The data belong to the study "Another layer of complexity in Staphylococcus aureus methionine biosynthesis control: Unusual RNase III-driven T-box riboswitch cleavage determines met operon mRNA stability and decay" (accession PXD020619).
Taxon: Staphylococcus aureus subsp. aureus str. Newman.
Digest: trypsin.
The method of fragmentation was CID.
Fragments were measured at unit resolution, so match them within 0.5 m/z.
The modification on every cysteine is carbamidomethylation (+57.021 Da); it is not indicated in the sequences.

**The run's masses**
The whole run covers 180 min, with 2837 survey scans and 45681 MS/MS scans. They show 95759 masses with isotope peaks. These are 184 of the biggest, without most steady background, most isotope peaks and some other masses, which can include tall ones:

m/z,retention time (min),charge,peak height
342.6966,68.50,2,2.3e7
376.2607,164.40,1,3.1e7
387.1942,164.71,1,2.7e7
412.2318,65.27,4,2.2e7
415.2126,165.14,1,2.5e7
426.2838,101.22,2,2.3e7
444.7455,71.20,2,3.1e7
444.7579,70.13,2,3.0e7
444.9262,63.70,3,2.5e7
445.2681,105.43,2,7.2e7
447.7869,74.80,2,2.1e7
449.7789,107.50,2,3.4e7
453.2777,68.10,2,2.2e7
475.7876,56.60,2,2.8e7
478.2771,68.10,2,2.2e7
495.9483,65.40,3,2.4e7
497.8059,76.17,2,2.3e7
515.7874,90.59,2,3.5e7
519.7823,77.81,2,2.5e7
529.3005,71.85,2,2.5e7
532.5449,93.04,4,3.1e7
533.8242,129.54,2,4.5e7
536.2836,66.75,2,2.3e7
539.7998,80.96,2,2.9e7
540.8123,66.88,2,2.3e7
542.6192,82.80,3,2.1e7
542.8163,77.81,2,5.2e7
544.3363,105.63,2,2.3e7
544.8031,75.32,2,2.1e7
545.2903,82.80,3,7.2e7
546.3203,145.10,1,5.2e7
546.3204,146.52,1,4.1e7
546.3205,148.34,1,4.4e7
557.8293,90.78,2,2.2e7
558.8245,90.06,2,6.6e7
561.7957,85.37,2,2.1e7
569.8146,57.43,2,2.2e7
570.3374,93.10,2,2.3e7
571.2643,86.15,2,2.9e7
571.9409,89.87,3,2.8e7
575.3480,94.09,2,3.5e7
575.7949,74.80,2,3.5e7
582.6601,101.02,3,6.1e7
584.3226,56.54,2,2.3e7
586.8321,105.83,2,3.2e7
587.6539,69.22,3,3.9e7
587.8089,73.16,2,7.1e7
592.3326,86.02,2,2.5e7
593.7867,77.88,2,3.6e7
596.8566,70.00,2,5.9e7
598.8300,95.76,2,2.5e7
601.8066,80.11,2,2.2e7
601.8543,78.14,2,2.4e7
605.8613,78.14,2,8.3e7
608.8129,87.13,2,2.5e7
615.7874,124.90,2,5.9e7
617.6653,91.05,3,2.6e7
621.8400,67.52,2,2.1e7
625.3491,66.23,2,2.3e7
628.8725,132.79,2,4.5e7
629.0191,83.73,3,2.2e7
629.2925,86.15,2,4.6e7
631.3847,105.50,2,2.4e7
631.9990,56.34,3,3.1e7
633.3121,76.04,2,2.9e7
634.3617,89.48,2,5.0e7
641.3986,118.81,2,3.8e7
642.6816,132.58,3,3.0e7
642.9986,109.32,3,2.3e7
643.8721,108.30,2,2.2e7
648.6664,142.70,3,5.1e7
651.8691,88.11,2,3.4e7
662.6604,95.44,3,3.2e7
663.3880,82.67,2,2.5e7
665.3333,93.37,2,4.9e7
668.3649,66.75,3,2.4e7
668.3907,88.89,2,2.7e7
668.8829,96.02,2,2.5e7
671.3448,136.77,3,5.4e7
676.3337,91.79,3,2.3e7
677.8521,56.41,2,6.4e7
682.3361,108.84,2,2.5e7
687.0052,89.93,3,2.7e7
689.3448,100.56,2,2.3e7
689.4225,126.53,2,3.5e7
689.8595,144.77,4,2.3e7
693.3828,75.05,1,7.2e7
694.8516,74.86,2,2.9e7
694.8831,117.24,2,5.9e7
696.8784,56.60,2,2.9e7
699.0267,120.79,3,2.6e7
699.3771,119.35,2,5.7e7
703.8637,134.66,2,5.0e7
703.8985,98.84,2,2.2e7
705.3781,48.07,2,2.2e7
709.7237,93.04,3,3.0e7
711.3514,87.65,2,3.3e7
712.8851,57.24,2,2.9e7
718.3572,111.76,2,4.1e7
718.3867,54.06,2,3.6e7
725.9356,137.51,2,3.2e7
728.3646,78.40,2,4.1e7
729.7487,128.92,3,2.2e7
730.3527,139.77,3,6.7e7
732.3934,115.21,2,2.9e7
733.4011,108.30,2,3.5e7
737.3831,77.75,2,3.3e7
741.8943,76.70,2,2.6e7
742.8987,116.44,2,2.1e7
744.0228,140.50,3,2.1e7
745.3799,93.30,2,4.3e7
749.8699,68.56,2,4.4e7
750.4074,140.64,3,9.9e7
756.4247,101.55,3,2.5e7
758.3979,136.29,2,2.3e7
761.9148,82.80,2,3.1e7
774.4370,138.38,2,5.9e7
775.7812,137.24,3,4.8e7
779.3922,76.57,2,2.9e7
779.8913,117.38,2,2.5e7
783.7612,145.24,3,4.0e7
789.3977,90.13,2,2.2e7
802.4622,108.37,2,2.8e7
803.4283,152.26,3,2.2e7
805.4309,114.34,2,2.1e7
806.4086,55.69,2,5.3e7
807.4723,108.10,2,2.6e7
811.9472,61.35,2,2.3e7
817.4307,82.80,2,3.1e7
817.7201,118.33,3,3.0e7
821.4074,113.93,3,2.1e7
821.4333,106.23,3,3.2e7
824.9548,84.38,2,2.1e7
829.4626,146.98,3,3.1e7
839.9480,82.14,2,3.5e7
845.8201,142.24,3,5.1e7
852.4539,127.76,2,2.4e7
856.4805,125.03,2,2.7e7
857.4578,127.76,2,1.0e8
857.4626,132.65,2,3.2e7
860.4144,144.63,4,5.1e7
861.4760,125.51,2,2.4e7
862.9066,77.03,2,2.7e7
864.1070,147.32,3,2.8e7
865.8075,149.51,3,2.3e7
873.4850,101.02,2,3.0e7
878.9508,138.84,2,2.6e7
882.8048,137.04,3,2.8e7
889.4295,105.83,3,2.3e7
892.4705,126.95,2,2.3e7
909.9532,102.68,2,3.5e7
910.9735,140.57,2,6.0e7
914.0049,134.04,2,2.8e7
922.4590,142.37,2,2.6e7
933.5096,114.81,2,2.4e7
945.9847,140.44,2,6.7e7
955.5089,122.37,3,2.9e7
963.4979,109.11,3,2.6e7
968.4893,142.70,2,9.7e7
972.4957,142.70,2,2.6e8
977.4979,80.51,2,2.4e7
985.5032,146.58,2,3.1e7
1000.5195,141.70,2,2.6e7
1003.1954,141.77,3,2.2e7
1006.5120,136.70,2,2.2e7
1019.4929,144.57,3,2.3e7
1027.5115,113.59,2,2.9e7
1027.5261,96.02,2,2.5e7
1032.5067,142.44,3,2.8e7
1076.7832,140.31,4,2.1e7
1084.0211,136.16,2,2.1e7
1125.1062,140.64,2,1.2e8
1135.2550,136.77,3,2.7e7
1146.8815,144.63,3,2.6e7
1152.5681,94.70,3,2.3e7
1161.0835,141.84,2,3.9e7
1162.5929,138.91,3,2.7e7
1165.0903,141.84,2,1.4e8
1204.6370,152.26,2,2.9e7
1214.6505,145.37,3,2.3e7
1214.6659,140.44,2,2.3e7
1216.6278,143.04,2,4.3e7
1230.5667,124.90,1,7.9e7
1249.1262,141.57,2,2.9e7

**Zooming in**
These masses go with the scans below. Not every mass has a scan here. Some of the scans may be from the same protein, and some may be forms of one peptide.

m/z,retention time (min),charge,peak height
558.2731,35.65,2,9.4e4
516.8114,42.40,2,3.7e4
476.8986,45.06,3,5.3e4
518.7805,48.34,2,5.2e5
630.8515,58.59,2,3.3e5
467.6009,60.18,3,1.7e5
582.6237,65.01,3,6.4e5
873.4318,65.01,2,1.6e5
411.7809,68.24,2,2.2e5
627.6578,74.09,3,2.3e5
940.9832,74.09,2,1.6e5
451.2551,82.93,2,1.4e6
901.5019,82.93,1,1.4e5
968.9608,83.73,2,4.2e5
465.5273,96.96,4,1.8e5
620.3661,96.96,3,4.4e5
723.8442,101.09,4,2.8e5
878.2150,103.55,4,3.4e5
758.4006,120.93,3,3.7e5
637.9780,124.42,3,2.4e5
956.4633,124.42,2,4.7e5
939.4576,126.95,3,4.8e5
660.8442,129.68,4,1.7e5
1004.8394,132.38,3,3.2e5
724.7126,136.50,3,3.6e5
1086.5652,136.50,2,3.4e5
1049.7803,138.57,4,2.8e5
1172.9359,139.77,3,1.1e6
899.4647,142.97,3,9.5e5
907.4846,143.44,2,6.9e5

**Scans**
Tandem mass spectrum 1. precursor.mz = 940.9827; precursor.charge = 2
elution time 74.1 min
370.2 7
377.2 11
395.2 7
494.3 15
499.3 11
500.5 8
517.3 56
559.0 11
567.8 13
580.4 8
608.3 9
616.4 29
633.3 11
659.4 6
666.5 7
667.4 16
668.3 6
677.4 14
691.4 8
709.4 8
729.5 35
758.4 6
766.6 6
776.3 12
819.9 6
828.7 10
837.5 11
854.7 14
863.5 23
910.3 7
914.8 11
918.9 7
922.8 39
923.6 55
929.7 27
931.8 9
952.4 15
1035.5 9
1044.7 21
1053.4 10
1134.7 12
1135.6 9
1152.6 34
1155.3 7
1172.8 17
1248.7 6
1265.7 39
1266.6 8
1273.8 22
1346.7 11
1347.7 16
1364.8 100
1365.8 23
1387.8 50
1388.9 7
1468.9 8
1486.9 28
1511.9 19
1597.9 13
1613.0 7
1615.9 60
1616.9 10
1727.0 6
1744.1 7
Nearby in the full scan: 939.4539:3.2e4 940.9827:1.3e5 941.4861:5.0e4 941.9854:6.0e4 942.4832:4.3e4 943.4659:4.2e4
ID: HQEVNTQDTVLVFTNK[Label:13C(6)15N(2)] (confidence 99%)
From: DNA topoisomerase 4 subunit A (parC, Q93KF4)
Peak labels: 370.2 y_3 +TNK[Label:13C(6)15N(2)]; 517.3 y_4 +F; 616.4 y_5 +V; 729.5 y_6 +L; 828.7 y_7 +V; 929.7 y_8 +T; 1044.7 y_9 +D; 1172.8 y_10 +Q; 1273.8 y_11 +T; 1387.8 y_12 +N; 1486.9 y_13 +V; 1615.9 y_14 +E; 1744.1 y_15 +Q; 395.2 b_3 +HQE; 494.3 b_4 +V; 608.3 b_5 +N; 709.4 b_6 +T; 837.5 b_7 +Q; 952.4 b_8 +D; 1053.4 b_9 +T; 1152.6 b_10 +V; 1265.7 b_11 +L; 633.3 b_11++; 1364.8 b_12 +V; 1511.9 b_13 +F; 1613.0 b_14 +T; 499.3 y_4-H2O; 1468.9 y_13-H2O; 1597.9 y_14-H2O; 377.2 b_3-H2O; 691.4 b_6-H2O; 1035.5 b_9-H2O; 1134.7 b_10-H2O; 1248.7 b_11-NH3; 1346.7 b_12-H2O; 1347.7 b_12-NH3; 580.4 a_5; 1266.6 b_11 isotope; 1365.8 b_12 isotope; 1388.9 y_12 isotope; 1616.9 y_14 isotope

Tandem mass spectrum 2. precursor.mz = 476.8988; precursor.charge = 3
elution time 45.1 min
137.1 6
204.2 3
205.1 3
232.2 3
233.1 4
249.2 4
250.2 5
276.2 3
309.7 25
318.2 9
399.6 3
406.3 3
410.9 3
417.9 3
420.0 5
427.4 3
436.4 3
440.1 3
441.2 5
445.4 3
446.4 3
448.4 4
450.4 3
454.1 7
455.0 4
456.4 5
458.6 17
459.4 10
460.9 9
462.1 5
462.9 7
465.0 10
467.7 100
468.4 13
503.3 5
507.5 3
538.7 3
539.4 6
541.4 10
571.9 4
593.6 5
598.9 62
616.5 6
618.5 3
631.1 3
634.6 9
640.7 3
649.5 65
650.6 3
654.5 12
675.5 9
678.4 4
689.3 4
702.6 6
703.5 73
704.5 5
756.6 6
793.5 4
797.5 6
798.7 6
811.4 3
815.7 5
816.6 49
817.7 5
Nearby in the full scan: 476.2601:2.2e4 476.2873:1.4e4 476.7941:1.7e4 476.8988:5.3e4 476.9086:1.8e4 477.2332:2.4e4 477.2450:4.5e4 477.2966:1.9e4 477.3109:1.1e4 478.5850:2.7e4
ID: MTDFNSDPAVR[Label:13C(6)15N(4)]R[Label:13C(6)15N(4)] (confidence 99%)
From: GTPase Obg (obg, A6QHI6)
Peak labels: 450.4 y_3 +VR[Label:13C(6)15N(4)]R[Label:13C(6)15N(4)]; 618.5 y_5 +PA; 309.7 y_5++; 410.9 y_7++ +SD; 467.7 y_8++ +N; 541.4 y_9++ +F; 598.9 y_10++ +D; 649.5 y_11++ +T; 233.1 b_2 +MT; 811.4 b_7; 205.1 a_2

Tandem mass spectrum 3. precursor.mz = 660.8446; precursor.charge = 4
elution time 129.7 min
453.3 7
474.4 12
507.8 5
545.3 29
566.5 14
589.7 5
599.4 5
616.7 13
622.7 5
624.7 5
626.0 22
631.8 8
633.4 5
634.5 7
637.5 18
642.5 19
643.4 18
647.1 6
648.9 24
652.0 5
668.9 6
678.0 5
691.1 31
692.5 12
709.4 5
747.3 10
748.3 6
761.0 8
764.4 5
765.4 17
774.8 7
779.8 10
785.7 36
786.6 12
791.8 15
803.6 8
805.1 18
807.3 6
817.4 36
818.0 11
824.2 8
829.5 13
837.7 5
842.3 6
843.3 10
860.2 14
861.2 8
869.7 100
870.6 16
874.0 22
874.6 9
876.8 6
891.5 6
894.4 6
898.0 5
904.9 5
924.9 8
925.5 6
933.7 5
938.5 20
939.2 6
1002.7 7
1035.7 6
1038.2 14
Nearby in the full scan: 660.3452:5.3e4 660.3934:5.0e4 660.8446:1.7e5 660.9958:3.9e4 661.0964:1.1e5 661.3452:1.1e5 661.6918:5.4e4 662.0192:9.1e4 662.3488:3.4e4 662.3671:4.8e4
ID: LGFEEGHSYSHYLLIEQAINALK[Label:13C(6)15N(2)] (confidence 99%)
From: Uncharacterized protein (NWMN_1606, A0A0H3KH13)
Peak labels: 453.3 y_4; 566.5 y_5 +I; 637.5 y_6 +A; 765.4 y_7 +Q; 843.3 y_22+++; 633.4 b_6; 761.0 b_13++; 817.4 b_14++ +L; 874.0 b_15++ +I; 938.5 b_16++ +E; 1038.2 b_18++ +QA; 829.5 a_8 or b_22+++

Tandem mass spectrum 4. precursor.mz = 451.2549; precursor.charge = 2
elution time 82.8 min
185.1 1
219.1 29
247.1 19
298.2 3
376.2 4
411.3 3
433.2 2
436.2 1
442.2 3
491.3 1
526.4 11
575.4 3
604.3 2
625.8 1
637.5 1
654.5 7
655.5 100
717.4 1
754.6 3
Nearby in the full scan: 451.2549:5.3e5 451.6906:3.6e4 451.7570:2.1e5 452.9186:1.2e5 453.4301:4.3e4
ID: FVEDLIR[Label:13C(6)15N(4)] (confidence 99%)
From: GTP cyclohydrolase FolE2 (folE2, A6QEL9)
Peak labels: 185.1 y_1 +R[Label:13C(6)15N(4)]; 298.2 y_2 +I; 411.3 y_3 +L; 526.4 y_4 +D; 655.5 y_5 +E; 754.6 y_6 +V; 247.1 b_2 +FV; 376.2 b_3 +E; 491.3 b_4 +D; 604.3 b_5 +L; 717.4 b_6 +I; 219.1 a_2

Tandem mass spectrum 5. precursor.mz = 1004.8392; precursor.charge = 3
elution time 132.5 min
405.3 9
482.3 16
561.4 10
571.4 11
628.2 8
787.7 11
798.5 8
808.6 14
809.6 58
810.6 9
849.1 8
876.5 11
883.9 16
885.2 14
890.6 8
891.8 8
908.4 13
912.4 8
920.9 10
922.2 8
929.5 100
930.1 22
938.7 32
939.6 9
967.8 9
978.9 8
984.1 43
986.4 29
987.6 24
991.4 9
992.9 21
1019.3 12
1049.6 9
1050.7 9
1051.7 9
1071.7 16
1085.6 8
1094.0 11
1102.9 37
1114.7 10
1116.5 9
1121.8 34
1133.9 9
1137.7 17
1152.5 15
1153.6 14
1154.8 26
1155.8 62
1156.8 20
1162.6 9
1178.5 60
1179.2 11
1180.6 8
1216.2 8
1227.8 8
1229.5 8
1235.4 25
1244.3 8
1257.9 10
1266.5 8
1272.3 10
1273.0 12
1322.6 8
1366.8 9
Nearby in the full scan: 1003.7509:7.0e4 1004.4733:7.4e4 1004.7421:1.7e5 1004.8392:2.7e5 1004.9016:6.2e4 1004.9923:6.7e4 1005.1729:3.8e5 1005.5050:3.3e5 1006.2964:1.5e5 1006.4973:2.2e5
ID: DINK[Label:13C(6)15N(2)]ETVSFIPNYDDTTLEPMVLPSR[Label:13C(6)15N(4)] (confidence 90%)
From: DNA topoisomerase 4 subunit A (parC, Q93KF4)
Peak labels: 482.3 y_4; 809.6 y_7 +PMV; 938.7 y_8 +E; 929.5 y_16++; 986.4 y_17++ +I; 808.6 b_7; 1155.8 b_10 +SFI; 1366.8 b_12 +PN; 1102.9 b_19++; 1266.5 b_22++ +PMV; 1322.6 b_23++ +L; 1137.7 b_10-H2O; 810.6 y_7 isotope; 939.6 y_8 isotope; 1156.8 b_10 isotope

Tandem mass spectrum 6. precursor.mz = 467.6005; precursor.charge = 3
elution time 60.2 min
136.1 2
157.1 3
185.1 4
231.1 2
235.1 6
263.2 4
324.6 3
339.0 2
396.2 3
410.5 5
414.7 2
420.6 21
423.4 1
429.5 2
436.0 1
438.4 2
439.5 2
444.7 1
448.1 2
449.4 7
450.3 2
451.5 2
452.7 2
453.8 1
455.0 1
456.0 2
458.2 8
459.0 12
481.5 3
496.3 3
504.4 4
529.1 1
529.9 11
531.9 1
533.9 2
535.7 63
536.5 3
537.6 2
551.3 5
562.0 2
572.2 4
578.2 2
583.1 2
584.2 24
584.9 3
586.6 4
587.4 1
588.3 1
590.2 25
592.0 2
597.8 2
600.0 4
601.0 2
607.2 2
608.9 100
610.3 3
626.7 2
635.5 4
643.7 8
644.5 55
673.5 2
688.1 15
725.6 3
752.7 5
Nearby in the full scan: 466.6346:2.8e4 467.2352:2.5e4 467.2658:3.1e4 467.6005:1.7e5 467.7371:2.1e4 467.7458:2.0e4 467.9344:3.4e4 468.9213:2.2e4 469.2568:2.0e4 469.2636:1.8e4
ID: LADR[Label:13C(6)15N(4)]PLDEAALAK[Label:13C(6)15N(2)] (confidence 99%)
From: HAD family hydrolase (NWMN_0535, A0A0H3K784)
Peak labels: 410.5 y_4; 481.5 y_5 +A; 725.6 y_7 +DE; 608.9 y_11++; 644.5 y_12++ +A; 449.4 b_4-NH3; 450.3 b_4-NH3 isotope

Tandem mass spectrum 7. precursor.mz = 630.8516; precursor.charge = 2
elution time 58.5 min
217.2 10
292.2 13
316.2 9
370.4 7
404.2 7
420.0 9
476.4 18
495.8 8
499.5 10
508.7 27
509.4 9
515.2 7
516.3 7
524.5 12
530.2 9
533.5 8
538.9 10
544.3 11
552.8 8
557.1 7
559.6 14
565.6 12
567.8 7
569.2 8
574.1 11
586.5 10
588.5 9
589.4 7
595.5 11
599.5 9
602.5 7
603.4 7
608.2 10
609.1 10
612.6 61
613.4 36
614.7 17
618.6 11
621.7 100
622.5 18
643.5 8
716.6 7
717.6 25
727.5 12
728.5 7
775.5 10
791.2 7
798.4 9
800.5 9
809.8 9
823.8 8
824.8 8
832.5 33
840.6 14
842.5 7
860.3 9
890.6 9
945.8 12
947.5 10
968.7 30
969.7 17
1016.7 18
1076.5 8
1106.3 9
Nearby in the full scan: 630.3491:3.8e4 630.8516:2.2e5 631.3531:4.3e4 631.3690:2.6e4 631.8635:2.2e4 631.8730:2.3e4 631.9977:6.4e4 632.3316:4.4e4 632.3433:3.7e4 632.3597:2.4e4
ID: ALADHLVLQDR[Label:13C(6)15N(4)] (confidence 50%)
From: Uncharacterized protein (QU38_02440, A0AA40JQ10), if the peptide is right
Peak labels: 890.6 y_7; 595.5 y_10++ +LAD; 538.9 y_9++ or b_10++; 621.7 precursor-H2O++

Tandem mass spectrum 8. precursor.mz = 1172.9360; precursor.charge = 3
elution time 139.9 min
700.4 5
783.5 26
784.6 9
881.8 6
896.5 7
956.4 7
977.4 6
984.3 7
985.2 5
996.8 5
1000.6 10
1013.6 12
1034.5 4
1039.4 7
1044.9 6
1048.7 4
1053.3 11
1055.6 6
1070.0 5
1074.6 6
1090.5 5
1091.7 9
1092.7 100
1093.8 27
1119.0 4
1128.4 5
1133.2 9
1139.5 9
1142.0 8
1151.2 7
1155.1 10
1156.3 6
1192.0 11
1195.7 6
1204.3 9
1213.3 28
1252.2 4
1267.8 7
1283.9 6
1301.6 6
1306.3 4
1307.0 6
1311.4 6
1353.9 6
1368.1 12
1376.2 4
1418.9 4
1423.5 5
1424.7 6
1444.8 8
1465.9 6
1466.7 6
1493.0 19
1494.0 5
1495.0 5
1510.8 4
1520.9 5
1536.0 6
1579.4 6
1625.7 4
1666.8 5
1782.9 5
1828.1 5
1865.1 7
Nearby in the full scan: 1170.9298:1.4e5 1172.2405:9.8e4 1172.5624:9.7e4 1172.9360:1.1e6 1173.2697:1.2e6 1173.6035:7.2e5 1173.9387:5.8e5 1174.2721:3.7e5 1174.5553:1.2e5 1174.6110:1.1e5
ID: MDLPESQDNLNLFK[Label:13C(6)15N(2)]EEIGEDVPVIPVSTITR[Label:13C(6)15N(4)] (confidence 90%)
From: GTPase Obg (obg, A6QHI6)
Peak labels: 783.5 y_7; 896.5 y_8 +I; 1092.7 y_10 +PV; 1493.0 y_14; 1000.6 y_18++; 1579.4 y_28++; 1053.3 y_28+++; 1782.9 b_15; 956.4 b_16++ +E; 1213.3 b_21++; 1311.4 b_23++ +PV; 1368.1 b_24++ +I; 1465.9 b_26++ +PV; 1666.8 b_30++; 1418.9 y_13-NH3; 1204.3 b_21-H2O++; 784.6 y_7 isotope; 1093.8 y_10 isotope; 1494.0 y_14 isotope

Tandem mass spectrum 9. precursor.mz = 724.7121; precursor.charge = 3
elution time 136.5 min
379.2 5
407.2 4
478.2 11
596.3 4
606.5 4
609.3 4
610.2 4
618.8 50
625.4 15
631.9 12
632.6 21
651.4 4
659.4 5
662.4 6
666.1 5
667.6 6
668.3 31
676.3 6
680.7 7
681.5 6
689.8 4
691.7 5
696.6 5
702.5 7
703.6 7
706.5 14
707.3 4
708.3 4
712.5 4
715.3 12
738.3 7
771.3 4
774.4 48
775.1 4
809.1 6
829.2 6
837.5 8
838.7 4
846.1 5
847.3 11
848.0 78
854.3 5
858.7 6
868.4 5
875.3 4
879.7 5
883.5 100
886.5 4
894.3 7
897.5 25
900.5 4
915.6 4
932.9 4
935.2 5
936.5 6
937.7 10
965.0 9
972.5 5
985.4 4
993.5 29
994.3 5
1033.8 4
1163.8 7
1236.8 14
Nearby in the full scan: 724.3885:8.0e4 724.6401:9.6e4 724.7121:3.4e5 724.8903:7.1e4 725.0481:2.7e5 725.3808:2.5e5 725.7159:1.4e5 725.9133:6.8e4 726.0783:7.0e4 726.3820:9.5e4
ID: DAGYAFLVVPSNIFTGEHVK[Label:13C(6)15N(2)] (confidence 90%)
From: Uncharacterized protein (NWMN_1606, A0A0H3KH13)
Peak labels: 1236.8 y_11; 618.8 y_11++; 668.3 y_12++ +V; 774.4 y_14++ +LV; 848.0 y_15++ +F; 883.5 y_16++ +A; 965.0 y_17++ +Y; 993.5 y_18++ +G; 407.2 b_4; 478.2 b_5 +A; 625.4 b_6 +F; 738.3 b_7 +L; 837.5 b_8 +V; 936.5 b_9 +V; 838.7 b_8 isotope

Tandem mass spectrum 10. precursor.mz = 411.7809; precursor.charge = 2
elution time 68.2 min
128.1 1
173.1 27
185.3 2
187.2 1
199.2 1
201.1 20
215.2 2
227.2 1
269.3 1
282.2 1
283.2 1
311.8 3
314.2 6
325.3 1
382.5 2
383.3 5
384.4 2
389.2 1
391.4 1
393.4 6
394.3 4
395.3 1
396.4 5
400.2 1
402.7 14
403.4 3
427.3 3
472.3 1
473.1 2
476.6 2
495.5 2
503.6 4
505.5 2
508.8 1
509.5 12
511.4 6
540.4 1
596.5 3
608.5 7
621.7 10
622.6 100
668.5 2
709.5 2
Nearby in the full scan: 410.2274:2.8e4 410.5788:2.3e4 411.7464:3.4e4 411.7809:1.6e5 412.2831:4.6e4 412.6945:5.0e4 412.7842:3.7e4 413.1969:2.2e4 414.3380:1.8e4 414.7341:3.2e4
ID: SILILQK[Label:13C(6)15N(2)] (confidence 95%)
From: Uncharacterized protein (NWMN_1606, A0A0H3KH13)
Peak labels: 396.4 y_3 +LQK[Label:13C(6)15N(2)]; 509.5 y_4 +I; 622.6 y_5 +L; 311.8 y_5++; 201.1 b_2 +SI; 314.2 b_3 +L; 427.3 b_4 +I; 668.5 b_6 +LQ; 173.1 a_2; 402.7 precursor-H2O++

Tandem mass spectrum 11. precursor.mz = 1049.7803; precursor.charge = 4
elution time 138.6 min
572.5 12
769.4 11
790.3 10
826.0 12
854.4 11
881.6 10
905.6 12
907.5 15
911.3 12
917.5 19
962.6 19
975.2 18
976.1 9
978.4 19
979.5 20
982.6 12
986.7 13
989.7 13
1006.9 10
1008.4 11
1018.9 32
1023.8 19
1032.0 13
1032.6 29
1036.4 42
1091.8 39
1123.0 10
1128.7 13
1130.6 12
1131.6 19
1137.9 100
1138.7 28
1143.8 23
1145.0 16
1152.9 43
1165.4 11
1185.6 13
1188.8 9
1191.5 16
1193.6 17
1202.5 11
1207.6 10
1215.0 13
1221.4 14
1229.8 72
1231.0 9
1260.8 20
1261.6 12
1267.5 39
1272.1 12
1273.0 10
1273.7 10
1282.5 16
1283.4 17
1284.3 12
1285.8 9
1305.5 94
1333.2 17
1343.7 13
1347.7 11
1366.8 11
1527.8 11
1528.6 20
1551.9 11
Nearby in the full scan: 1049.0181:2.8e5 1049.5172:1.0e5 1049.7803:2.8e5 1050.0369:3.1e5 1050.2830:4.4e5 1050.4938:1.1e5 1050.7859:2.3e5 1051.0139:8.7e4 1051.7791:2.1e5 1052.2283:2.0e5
ID: VAINIDDAR[Label:13C(6)15N(4)]IPDNDDFQPIDQAIHLDGAPAYFSNLPVK[Label:13C(6)15N(2)] (confidence 75%)
From: Pyrrolidone-carboxylate peptidase (pcp, A6QKH8), if the peptide is right
Peak labels: 1143.8 y_10; 572.5 y_10++; 1032.6 y_19++; 1137.9 y_21++ +PI; 1333.2 y_24++ +DFQ; 1152.9 y_31+++; 1229.8 y_33+++ +DD; 978.4 b_9; 1091.8 b_10 +I; 1018.9 b_28+++; 1188.8 b_21++ or b_11; 1145.0 y_10 isotope

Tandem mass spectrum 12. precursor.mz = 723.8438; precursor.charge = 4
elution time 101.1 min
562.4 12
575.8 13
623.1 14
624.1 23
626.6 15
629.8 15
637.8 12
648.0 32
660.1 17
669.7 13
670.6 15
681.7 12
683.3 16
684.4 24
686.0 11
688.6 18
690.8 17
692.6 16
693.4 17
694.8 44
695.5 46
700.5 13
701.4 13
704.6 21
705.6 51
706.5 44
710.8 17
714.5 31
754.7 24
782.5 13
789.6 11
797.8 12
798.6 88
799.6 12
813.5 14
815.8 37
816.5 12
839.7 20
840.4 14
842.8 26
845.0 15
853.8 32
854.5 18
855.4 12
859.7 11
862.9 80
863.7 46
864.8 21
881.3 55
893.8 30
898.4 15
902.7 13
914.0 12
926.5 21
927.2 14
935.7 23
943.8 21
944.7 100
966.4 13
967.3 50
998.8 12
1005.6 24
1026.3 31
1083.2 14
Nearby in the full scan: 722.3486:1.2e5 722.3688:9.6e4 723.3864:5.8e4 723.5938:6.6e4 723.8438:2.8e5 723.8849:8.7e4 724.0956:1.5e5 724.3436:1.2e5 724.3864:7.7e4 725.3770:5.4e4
ID: DK[Label:13C(6)15N(2)]DTFLNYYESVDK[Label:13C(6)15N(2)]DNFTNQHFK[Label:13C(6)15N(2)] (confidence 99%)
From: DNA primase (dnaG, O05338)
Peak labels: 782.5 y_6; 648.0 y_10++; 705.6 y_11++ +D; 798.6 y_13++ +SV; 862.9 y_14++ +E; 944.7 y_15++ +Y; 1026.3 y_16++ +Y; 1083.2 y_17++ +N; 881.3 y_21+++; 1005.6 b_8

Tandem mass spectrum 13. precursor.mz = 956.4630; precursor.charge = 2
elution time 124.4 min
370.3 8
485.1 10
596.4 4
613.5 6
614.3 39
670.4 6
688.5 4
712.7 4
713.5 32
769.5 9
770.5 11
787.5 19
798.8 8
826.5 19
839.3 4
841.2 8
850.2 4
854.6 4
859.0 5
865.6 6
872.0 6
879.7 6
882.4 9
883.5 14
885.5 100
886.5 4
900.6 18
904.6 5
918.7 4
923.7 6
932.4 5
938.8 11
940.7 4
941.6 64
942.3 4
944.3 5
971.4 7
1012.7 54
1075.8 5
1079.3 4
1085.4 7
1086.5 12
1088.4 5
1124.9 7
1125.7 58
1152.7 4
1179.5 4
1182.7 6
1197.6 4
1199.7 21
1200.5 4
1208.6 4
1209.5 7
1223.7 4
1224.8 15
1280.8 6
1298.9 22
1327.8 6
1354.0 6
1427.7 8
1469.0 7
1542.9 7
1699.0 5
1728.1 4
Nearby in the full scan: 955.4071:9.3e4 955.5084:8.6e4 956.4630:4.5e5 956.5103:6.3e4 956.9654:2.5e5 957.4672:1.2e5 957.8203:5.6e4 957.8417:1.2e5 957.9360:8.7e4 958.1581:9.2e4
ID: NVETDEVLADLVEDGQR[Label:13C(6)15N(4)] (confidence 99%)
From: GTPase Obg (obg, A6QHI6)
Peak labels: 370.3 y_3 +GQR[Label:13C(6)15N(4)]; 614.3 y_5 +ED; 713.5 y_6 +V; 826.5 y_7 +L; 941.6 y_8 +D; 1012.7 y_9 +A; 1125.7 y_10 +L; 1224.8 y_11 +V; 1354.0 y_12 +E; 1699.0 y_15 +ETD; 850.2 y_15++; 688.5 b_6; 787.5 b_7 +V; 900.6 b_8 +L; 971.4 b_9 +A; 1086.5 b_10 +D; 1199.7 b_11 +L; 1298.9 b_12 +V; 1427.7 b_13 +E; 1542.9 b_14 +D; 596.4 y_5-H2O; 923.7 y_8-H2O; 841.2 y_15-H2O++; 670.4 b_6-H2O; 769.5 b_7-H2O; 770.5 b_7-NH3; 883.5 b_8-NH3; 1182.7 b_11-NH3; 1280.8 b_12-H2O; 1200.5 b_11 isotope

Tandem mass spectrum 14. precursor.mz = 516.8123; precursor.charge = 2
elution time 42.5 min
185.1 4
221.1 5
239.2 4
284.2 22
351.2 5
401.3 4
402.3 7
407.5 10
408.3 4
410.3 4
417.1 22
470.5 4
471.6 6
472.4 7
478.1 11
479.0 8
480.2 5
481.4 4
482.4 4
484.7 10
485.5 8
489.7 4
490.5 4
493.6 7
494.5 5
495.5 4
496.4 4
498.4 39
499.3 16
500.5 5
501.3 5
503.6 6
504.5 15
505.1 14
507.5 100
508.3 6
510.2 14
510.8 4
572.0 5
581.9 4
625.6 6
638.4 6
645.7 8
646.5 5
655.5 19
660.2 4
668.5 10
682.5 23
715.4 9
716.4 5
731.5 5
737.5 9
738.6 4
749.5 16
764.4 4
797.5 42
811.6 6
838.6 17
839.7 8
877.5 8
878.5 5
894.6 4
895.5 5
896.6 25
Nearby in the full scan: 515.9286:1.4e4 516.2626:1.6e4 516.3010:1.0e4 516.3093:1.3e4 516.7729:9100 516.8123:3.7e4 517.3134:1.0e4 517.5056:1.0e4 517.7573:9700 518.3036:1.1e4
ID: K[Label:13C(6)15N(2)]VDGIVEVR[Label:13C(6)15N(4)] (confidence 99%)
From: DNA topoisomerase 4 subunit A (parC, Q93KF4)
Peak labels: 185.1 y_1 +R[Label:13C(6)15N(4)]; 284.2 y_2 +V; 682.5 y_6; 797.5 y_7 +D; 896.6 y_8 +V; 351.2 b_3 +K[Label:13C(6)15N(2)]VD; 408.3 b_4 +G; 749.5 b_7 +IVE; 731.5 b_7-H2O; 507.5 precursor-H2O++

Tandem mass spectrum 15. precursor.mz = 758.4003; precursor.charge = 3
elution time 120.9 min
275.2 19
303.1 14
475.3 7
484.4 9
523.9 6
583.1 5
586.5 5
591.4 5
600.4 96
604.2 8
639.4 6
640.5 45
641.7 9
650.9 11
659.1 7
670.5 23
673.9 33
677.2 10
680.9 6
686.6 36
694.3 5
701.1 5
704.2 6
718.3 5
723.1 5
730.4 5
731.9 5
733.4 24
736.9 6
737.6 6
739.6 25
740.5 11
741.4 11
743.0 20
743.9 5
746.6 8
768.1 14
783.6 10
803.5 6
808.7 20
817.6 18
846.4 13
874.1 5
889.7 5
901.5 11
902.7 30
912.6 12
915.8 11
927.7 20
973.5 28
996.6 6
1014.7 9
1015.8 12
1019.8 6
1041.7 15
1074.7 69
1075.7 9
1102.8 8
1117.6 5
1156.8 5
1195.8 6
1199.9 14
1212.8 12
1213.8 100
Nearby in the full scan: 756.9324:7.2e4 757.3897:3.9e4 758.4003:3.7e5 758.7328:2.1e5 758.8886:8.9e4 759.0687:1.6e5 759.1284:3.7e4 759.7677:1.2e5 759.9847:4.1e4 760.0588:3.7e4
ID: LGNYHQTIFPEAYVPFLQK[Label:13C(6)15N(2)] (confidence 90%)
From: Uncharacterized protein (NWMN_2335, A0A0H3KAC0)
Peak labels: 640.5 y_5; 739.6 y_6 +V; 902.7 y_7 +Y; 973.5 y_8 +A; 1102.8 y_9 +E; 1199.9 y_10 +P; 600.4 y_10++; 673.9 y_11++ +F; 730.4 y_12++ +I; 927.7 b_8; 1074.7 b_9 +F; 586.5 b_10++ +P; 650.9 b_11++ +E; 686.6 b_12++ +A; 768.1 b_13++ +Y; 817.6 b_14++ +V; 591.4 y_10-H2O++; 808.7 b_14-H2O++; 740.5 y_6 isotope; 1075.7 b_9 isotope

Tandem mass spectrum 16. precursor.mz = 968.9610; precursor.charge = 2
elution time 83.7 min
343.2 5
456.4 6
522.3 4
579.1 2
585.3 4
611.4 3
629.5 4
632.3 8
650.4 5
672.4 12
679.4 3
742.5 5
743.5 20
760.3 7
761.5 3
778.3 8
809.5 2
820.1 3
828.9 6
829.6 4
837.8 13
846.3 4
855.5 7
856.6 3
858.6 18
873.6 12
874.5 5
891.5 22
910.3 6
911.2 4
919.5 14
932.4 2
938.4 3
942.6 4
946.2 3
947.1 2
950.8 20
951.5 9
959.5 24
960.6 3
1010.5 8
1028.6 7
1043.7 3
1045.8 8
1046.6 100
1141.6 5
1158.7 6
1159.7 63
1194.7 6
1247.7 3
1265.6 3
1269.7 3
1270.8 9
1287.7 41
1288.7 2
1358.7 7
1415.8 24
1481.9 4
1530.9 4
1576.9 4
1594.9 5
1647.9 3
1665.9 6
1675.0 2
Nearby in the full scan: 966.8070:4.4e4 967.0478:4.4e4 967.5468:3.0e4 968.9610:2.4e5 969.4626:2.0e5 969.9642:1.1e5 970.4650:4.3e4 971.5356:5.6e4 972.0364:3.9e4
ID: VYGSDGAQLSTDASELASR[Label:13C(6)15N(4)] (confidence 99%)
From: Phosphoglucomutase (pgcA, Q99RE2)
Peak labels: 343.2 y_3 +ASR[Label:13C(6)15N(4)]; 456.4 y_4 +L; 585.3 y_5 +E; 672.4 y_6 +S; 743.5 y_7 +A; 858.6 y_8 +D; 959.5 y_9 +T; 1046.6 y_10 +S; 1159.7 y_11 +L; 1287.7 y_12 +Q; 1358.7 y_13 +A; 1415.8 y_14 +G; 1530.9 y_15 +D; 809.5 y_16++ +S; 1675.0 y_17 +G; 837.8 y_17++; 919.5 y_18++ +Y; 522.3 b_5; 650.4 b_7 +GA; 778.3 b_8 +Q; 891.5 b_9 +L; 1194.7 b_12 +STD; 1265.6 b_13 +A; 1481.9 b_15 +SE; 1594.9 b_16 +L; 1665.9 b_17 +A; 942.6 y_9-NH3; 1028.6 y_10-H2O; 1141.6 y_11-H2O; 1269.7 y_12-H2O; 1270.8 y_12-NH3; 632.3 b_7-H2O; 760.3 b_8-H2O; 873.6 b_9-H2O; 1247.7 b_13-H2O; 1576.9 b_16-H2O; 1647.9 b_17-H2O; 1288.7 y_12 isotope

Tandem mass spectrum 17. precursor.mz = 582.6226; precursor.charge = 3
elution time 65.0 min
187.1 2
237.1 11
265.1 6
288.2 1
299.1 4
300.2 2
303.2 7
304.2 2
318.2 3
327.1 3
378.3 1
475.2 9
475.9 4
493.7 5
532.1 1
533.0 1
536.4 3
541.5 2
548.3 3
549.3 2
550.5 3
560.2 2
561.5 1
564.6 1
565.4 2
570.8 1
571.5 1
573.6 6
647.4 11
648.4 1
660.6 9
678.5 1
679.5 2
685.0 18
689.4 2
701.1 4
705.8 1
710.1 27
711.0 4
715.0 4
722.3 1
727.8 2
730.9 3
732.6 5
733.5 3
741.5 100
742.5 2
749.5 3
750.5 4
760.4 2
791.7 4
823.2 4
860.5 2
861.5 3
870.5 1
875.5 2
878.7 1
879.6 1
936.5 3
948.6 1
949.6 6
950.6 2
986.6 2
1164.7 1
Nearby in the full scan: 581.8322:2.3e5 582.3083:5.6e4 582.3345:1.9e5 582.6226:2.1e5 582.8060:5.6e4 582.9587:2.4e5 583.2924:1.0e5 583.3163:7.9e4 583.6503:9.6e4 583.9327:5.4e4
ID: TYINK[Label:13C(6)15N(2)]DQDIVDDYK[Label:13C(6)15N(2)] (confidence 99%)
From: GTP cyclohydrolase FolE2 (folE2, A6QEL9)
Peak labels: 318.2 y_2 +YK[Label:13C(6)15N(2)]; 548.3 y_4 +DD; 647.4 y_5 +V; 760.4 y_6 +I; 875.5 y_7 +D; 685.0 y_11++; 741.5 y_12++ +I; 823.2 y_13++ +Y; 265.1 b_2 +TY; 986.6 b_8; 550.5 b_9++ +I; 715.0 b_12++ +VDD; 475.2 b_4-NH3; 237.1 a_2; 648.4 y_5 isotope

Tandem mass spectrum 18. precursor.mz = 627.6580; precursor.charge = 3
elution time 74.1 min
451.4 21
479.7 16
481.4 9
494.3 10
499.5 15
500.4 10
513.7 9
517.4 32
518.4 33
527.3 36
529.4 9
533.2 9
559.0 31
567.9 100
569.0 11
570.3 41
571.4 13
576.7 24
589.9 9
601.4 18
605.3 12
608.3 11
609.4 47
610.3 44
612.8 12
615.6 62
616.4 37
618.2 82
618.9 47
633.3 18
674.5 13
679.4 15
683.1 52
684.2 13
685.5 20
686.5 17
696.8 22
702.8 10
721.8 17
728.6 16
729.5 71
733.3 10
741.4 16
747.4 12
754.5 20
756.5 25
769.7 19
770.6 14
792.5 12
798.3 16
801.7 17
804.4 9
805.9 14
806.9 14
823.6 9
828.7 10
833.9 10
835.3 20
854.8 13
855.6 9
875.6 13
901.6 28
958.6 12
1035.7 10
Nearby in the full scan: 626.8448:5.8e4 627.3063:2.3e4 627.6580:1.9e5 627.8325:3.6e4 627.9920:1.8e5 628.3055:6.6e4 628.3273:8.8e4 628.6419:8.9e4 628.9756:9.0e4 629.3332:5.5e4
Same neutral mass as scan 1, in a different charge state and at about the same time. Recurring here: scan 1's b_4, b_5, b_11++, y_4, y_6 and y_7.
ID: HQEVNTQDTVLVFTNK[Label:13C(6)15N(2)] (confidence 99%)
From: DNA topoisomerase 4 subunit A (parC, Q93KF4)
Peak labels: 517.4 y_4; 729.5 y_6 +LV; 828.7 y_7 +V; 494.3 b_4; 608.3 b_5 +N; 527.3 b_9++; 576.7 b_10++ +V; 633.3 b_11++ +L; 683.1 b_12++ +V; 756.5 b_13++ +F; 806.9 b_14++ +T

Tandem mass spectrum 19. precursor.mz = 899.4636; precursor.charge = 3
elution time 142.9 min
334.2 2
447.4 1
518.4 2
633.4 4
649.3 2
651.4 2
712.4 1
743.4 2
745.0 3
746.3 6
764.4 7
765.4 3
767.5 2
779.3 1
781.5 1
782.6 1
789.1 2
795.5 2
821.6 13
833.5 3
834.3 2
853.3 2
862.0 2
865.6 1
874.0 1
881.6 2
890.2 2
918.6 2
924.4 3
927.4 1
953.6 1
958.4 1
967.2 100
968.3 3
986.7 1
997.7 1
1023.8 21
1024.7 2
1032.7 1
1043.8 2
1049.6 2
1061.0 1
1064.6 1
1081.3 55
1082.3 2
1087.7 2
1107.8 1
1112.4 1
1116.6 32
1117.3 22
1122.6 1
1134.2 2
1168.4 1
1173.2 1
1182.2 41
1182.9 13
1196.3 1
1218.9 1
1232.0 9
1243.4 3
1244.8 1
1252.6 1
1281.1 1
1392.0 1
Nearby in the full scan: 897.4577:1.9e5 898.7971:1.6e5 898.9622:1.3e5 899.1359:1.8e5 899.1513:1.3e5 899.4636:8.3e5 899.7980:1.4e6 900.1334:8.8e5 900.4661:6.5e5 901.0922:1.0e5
ID: SFVMADLPGLIEGASDGVGLGHQFLR[Label:13C(6)15N(4)] (confidence 90%)
From: GTPase Obg (obg, A6QHI6)
Peak labels: 890.2 y_17++; 967.2 y_19++ +PG; 1023.8 y_20++ +L; 1081.3 y_21++ +D; 1116.6 y_22++ +A; 1182.2 y_23++ +M; 1232.0 y_24++ +V; 821.6 y_24+++; 334.2 b_3 +SFV; 764.4 b_7; 633.4 b_6-H2O; 746.3 b_7-H2O; 765.4 b_7 isotope

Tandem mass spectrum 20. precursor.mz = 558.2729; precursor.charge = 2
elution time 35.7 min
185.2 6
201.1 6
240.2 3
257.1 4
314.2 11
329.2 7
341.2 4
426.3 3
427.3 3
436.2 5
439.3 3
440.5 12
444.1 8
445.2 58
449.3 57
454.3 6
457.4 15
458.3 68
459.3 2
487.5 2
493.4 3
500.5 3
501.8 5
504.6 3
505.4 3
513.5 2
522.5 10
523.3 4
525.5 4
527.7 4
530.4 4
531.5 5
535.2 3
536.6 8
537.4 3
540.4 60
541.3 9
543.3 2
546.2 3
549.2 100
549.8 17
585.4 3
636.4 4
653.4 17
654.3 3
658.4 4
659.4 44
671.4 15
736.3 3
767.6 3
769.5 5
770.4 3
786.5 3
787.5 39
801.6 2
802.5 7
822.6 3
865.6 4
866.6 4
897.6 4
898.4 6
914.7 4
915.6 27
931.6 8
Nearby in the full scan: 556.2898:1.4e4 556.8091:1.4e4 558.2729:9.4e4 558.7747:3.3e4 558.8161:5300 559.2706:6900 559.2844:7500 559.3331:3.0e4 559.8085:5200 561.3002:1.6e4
ID: AEQQTIMER[Label:13C(6)15N(4)] (confidence 99%)
From: Uncharacterized protein (NWMN_1606, A0A0H3KH13)
Peak labels: 185.2 y_1 +R[Label:13C(6)15N(4)]; 314.2 y_2 +E; 445.2 y_3 +M; 659.4 y_5 +TI; 787.5 y_6 +Q; 915.6 y_7 +Q; 458.3 y_7++; 201.1 b_2 +AE; 329.2 b_3 +Q; 457.4 b_4 +Q; 671.4 b_6 +TI; 802.5 b_7 +M; 931.6 b_8 +E; 427.3 y_3-H2O; 769.5 y_6-H2O; 897.6 y_7-H2O; 449.3 y_7-H2O++; 439.3 b_4-H2O; 540.4 b_5-H2O; 653.4 b_6-H2O; 530.4 a_5; 549.2 precursor-H2O++

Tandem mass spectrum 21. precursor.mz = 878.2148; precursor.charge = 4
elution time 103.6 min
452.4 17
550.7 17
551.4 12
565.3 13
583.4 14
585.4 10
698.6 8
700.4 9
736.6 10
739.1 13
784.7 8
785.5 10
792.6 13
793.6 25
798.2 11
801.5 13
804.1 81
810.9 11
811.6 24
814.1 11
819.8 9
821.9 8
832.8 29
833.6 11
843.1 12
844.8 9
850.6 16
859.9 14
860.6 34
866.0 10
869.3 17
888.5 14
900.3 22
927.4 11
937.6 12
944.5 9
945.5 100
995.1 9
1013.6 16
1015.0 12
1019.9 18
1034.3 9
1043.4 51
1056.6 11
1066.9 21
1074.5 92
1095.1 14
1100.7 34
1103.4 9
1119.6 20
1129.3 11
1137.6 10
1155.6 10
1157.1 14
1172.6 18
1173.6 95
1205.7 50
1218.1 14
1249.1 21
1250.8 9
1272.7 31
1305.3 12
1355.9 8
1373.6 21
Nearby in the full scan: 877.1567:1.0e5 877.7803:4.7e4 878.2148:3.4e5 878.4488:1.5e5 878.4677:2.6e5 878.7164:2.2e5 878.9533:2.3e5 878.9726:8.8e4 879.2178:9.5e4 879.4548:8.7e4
ID: R[Label:13C(6)15N(4)]GDVYLADLSPVQGSEQGGVR[Label:13C(6)15N(4)]PVVIIQNDTGNK[Label:13C(6)15N(2)] (confidence 99%)
From: Endoribonuclease MazF (mazF, A6QIR4)
Peak labels: 736.6 y_13++; 843.1 y_16++ +GGV; 1015.0 y_19++ +SEQ; 1043.4 y_20++ +G; 1157.1 y_22++ +VQ; 1205.7 y_23++ +P; 804.1 y_23+++; 1249.1 y_24++ +S; 785.5 b_7; 900.3 b_8 +D; 1013.6 b_9 +L; 1100.7 b_10 +S; 1103.4 b_21++; 1250.8 b_24++ +PVV; 583.4 b_5-H2O

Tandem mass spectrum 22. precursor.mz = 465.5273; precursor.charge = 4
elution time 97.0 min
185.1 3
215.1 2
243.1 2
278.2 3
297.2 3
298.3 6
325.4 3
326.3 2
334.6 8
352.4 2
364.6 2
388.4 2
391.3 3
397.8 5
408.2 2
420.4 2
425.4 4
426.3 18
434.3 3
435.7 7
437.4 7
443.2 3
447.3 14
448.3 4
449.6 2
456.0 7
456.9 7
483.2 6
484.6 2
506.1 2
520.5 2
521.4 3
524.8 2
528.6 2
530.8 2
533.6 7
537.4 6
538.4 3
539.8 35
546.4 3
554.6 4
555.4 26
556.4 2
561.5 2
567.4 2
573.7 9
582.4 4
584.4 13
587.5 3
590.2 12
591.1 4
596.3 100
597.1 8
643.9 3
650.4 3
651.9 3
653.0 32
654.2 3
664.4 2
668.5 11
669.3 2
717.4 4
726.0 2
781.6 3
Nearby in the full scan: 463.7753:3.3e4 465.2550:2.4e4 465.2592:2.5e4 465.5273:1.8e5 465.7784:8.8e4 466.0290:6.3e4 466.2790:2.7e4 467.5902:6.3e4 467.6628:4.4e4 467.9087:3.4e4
ID: YK[Label:13C(6)15N(2)]LDK[Label:13C(6)15N(2)]DSVILLEQIR[Label:13C(6)15N(4)] (confidence 99%)
From: Endoribonuclease MazF (mazF, A6QIR4)
Peak labels: 185.1 y_1 +R[Label:13C(6)15N(4)]; 298.3 y_2 +I; 426.3 y_3 +Q; 555.4 y_4 +E; 668.5 y_5 +L; 664.4 b_5; 539.8 b_9++; 596.3 b_10++ +L; 653.0 b_11++ +L; 556.4 y_4 isotope; 669.3 y_5 isotope

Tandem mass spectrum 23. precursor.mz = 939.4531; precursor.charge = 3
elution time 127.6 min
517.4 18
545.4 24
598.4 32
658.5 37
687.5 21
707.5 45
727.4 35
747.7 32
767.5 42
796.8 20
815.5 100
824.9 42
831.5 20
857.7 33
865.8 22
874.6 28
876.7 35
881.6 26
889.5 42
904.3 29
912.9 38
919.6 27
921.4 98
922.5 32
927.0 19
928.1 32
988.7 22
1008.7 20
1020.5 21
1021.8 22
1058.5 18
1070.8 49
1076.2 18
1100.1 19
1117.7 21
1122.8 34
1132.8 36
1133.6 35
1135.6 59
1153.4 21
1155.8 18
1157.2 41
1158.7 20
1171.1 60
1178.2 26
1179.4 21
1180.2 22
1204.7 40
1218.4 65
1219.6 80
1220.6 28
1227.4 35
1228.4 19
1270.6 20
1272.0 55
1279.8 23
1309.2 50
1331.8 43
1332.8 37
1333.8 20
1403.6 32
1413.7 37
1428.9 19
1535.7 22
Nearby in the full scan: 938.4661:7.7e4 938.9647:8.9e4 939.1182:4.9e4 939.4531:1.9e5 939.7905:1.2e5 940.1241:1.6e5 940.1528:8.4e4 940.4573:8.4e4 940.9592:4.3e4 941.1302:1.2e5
ID: AQYLADDNFHEVPVQSLIDDDYLK[Label:13C(6)15N(2)] (confidence 90%)
From: Glutathione hydrolase proenzyme (NWMN_0147, A0A0H3K6F7)
Peak labels: 889.5 y_7; 545.4 y_9++ +SL; 1413.7 y_12 +PVQ; 707.5 y_12++; 1135.6 y_19++; 1171.1 y_20++ +A; 1227.4 y_21++ +L; 1309.2 y_22++ +Y; 1403.6 b_12; 1331.8 b_23++; 1020.5 y_17++ or b_9-H2O

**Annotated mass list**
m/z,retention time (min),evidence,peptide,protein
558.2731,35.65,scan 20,AEQQTIMER[Label:13C(6)15N(4)],Uncharacterized protein (A0A0H3KH13)
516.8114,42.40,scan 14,K[Label:13C(6)15N(2)]VDGIVEVR[Label:13C(6)15N(4)],parC
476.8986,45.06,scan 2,MTDFNSDPAVR[Label:13C(6)15N(4)]R[Label:13C(6)15N(4)],obg
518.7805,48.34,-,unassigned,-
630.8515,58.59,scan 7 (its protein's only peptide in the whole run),ALADHLVLQDR[Label:13C(6)15N(4)] (uncertain),"Uncharacterized protein (A0AA40JQ10), if the peptide is right (rests on one peptide)"
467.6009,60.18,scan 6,LADR[Label:13C(6)15N(4)]PLDEAALAK[Label:13C(6)15N(2)],HAD family hydrolase (A0A0H3K784)
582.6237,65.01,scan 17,TYINK[Label:13C(6)15N(2)]DQDIVDDYK[Label:13C(6)15N(2)],folE2
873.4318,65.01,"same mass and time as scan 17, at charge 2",TYINK[Label:13C(6)15N(2)]DQDIVDDYK[Label:13C(6)15N(2)],folE2
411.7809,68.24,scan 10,SILILQK[Label:13C(6)15N(2)],Uncharacterized protein (A0A0H3KH13)
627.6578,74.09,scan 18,HQEVNTQDTVLVFTNK[Label:13C(6)15N(2)],parC
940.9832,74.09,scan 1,HQEVNTQDTVLVFTNK[Label:13C(6)15N(2)],parC
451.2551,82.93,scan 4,FVEDLIR[Label:13C(6)15N(4)],folE2
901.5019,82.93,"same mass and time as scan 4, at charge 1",FVEDLIR[Label:13C(6)15N(4)],folE2
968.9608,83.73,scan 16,VYGSDGAQLSTDASELASR[Label:13C(6)15N(4)],pgcA
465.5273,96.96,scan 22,YK[Label:13C(6)15N(2)]LDK[Label:13C(6)15N(2)]DSVILLEQIR[Label:13C(6)15N(4)],mazF
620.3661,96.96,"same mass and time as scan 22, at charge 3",YK[Label:13C(6)15N(2)]LDK[Label:13C(6)15N(2)]DSVILLEQIR[Label:13C(6)15N(4)],mazF
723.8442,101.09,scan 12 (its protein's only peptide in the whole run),DK[Label:13C(6)15N(2)]DTFLNYYESVDK[Label:13C(6)15N(2)]DNFTNQHFK[Label:13C(6)15N(2)],dnaG (rests on one peptide)
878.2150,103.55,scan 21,R[Label:13C(6)15N(4)]GDVYLADLSPVQGSEQGGVR[Label:13C(6)15N(4)]PVVIIQNDTGNK[Label:13C(6)15N(2)],mazF
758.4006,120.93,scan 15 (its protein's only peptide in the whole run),LGNYHQTIFPEAYVPFLQK[Label:13C(6)15N(2)],Uncharacterized protein (A0A0H3KAC0) (rests on one peptide)
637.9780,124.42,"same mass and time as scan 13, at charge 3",NVETDEVLADLVEDGQR[Label:13C(6)15N(4)],obg
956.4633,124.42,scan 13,NVETDEVLADLVEDGQR[Label:13C(6)15N(4)],obg
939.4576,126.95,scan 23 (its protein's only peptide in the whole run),AQYLADDNFHEVPVQSLIDDDYLK[Label:13C(6)15N(2)],Glutathione hydrolase proenzyme (A0A0H3K6F7) (rests on one peptide)
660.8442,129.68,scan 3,LGFEEGHSYSHYLLIEQAINALK[Label:13C(6)15N(2)],Uncharacterized protein (A0A0H3KH13)
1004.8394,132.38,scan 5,DINK[Label:13C(6)15N(2)]ETVSFIPNYDDTTLEPMVLPSR[Label:13C(6)15N(4)],parC
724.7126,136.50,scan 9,DAGYAFLVVPSNIFTGEHVK[Label:13C(6)15N(2)],Uncharacterized protein (A0A0H3KH13)
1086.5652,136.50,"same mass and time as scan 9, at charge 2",DAGYAFLVVPSNIFTGEHVK[Label:13C(6)15N(2)],Uncharacterized protein (A0A0H3KH13)
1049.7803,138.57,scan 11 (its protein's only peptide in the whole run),VAINIDDAR[Label:13C(6)15N(4)]IPDNDDFQPIDQAIHLDGAPAYFSNLPVK[Label:13C(6)15N(2)] (uncertain),"pcp, if the peptide is right (rests on one peptide)"
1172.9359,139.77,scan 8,MDLPESQDNLNLFK[Label:13C(6)15N(2)]EEIGEDVPVIPVSTITR[Label:13C(6)15N(4)],obg
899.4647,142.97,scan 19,SFVMADLPGLIEGASDGVGLGHQFLR[Label:13C(6)15N(4)],obg
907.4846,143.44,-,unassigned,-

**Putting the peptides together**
- Scans 1, 5, 14 and 18: 3 peptides of DNA topoisomerase 4 subunit A (parC, Q93KF4). These scans cover residues 134-159, 281-289 and 540-555 of its 800 residues.
- Scans 2, 8, 13 and 19: 4 peptides of GTPase Obg (obg, A6QHI6). These scans cover residues 97-113, 207-232, 284-314 and 383-394 of its 430 residues.
- Scans 3, 9, 10 and 20: 4 peptides of Uncharacterized protein (NWMN_1606, A0A0H3KH13). These scans cover residues 2-10, 193-235 and 266-272 of its 315 residues.
- Scans 4 and 17: 2 peptides of GTP cyclohydrolase FolE2 (folE2, A6QEL9). These scans cover residues 198-211 and 248-254 of its 292 residues.
- Scans 21 and 22: 2 peptides of Endoribonuclease MazF (mazF, A6QIR4). These scans cover residues 4-36 and 66-80 of its 120 residues.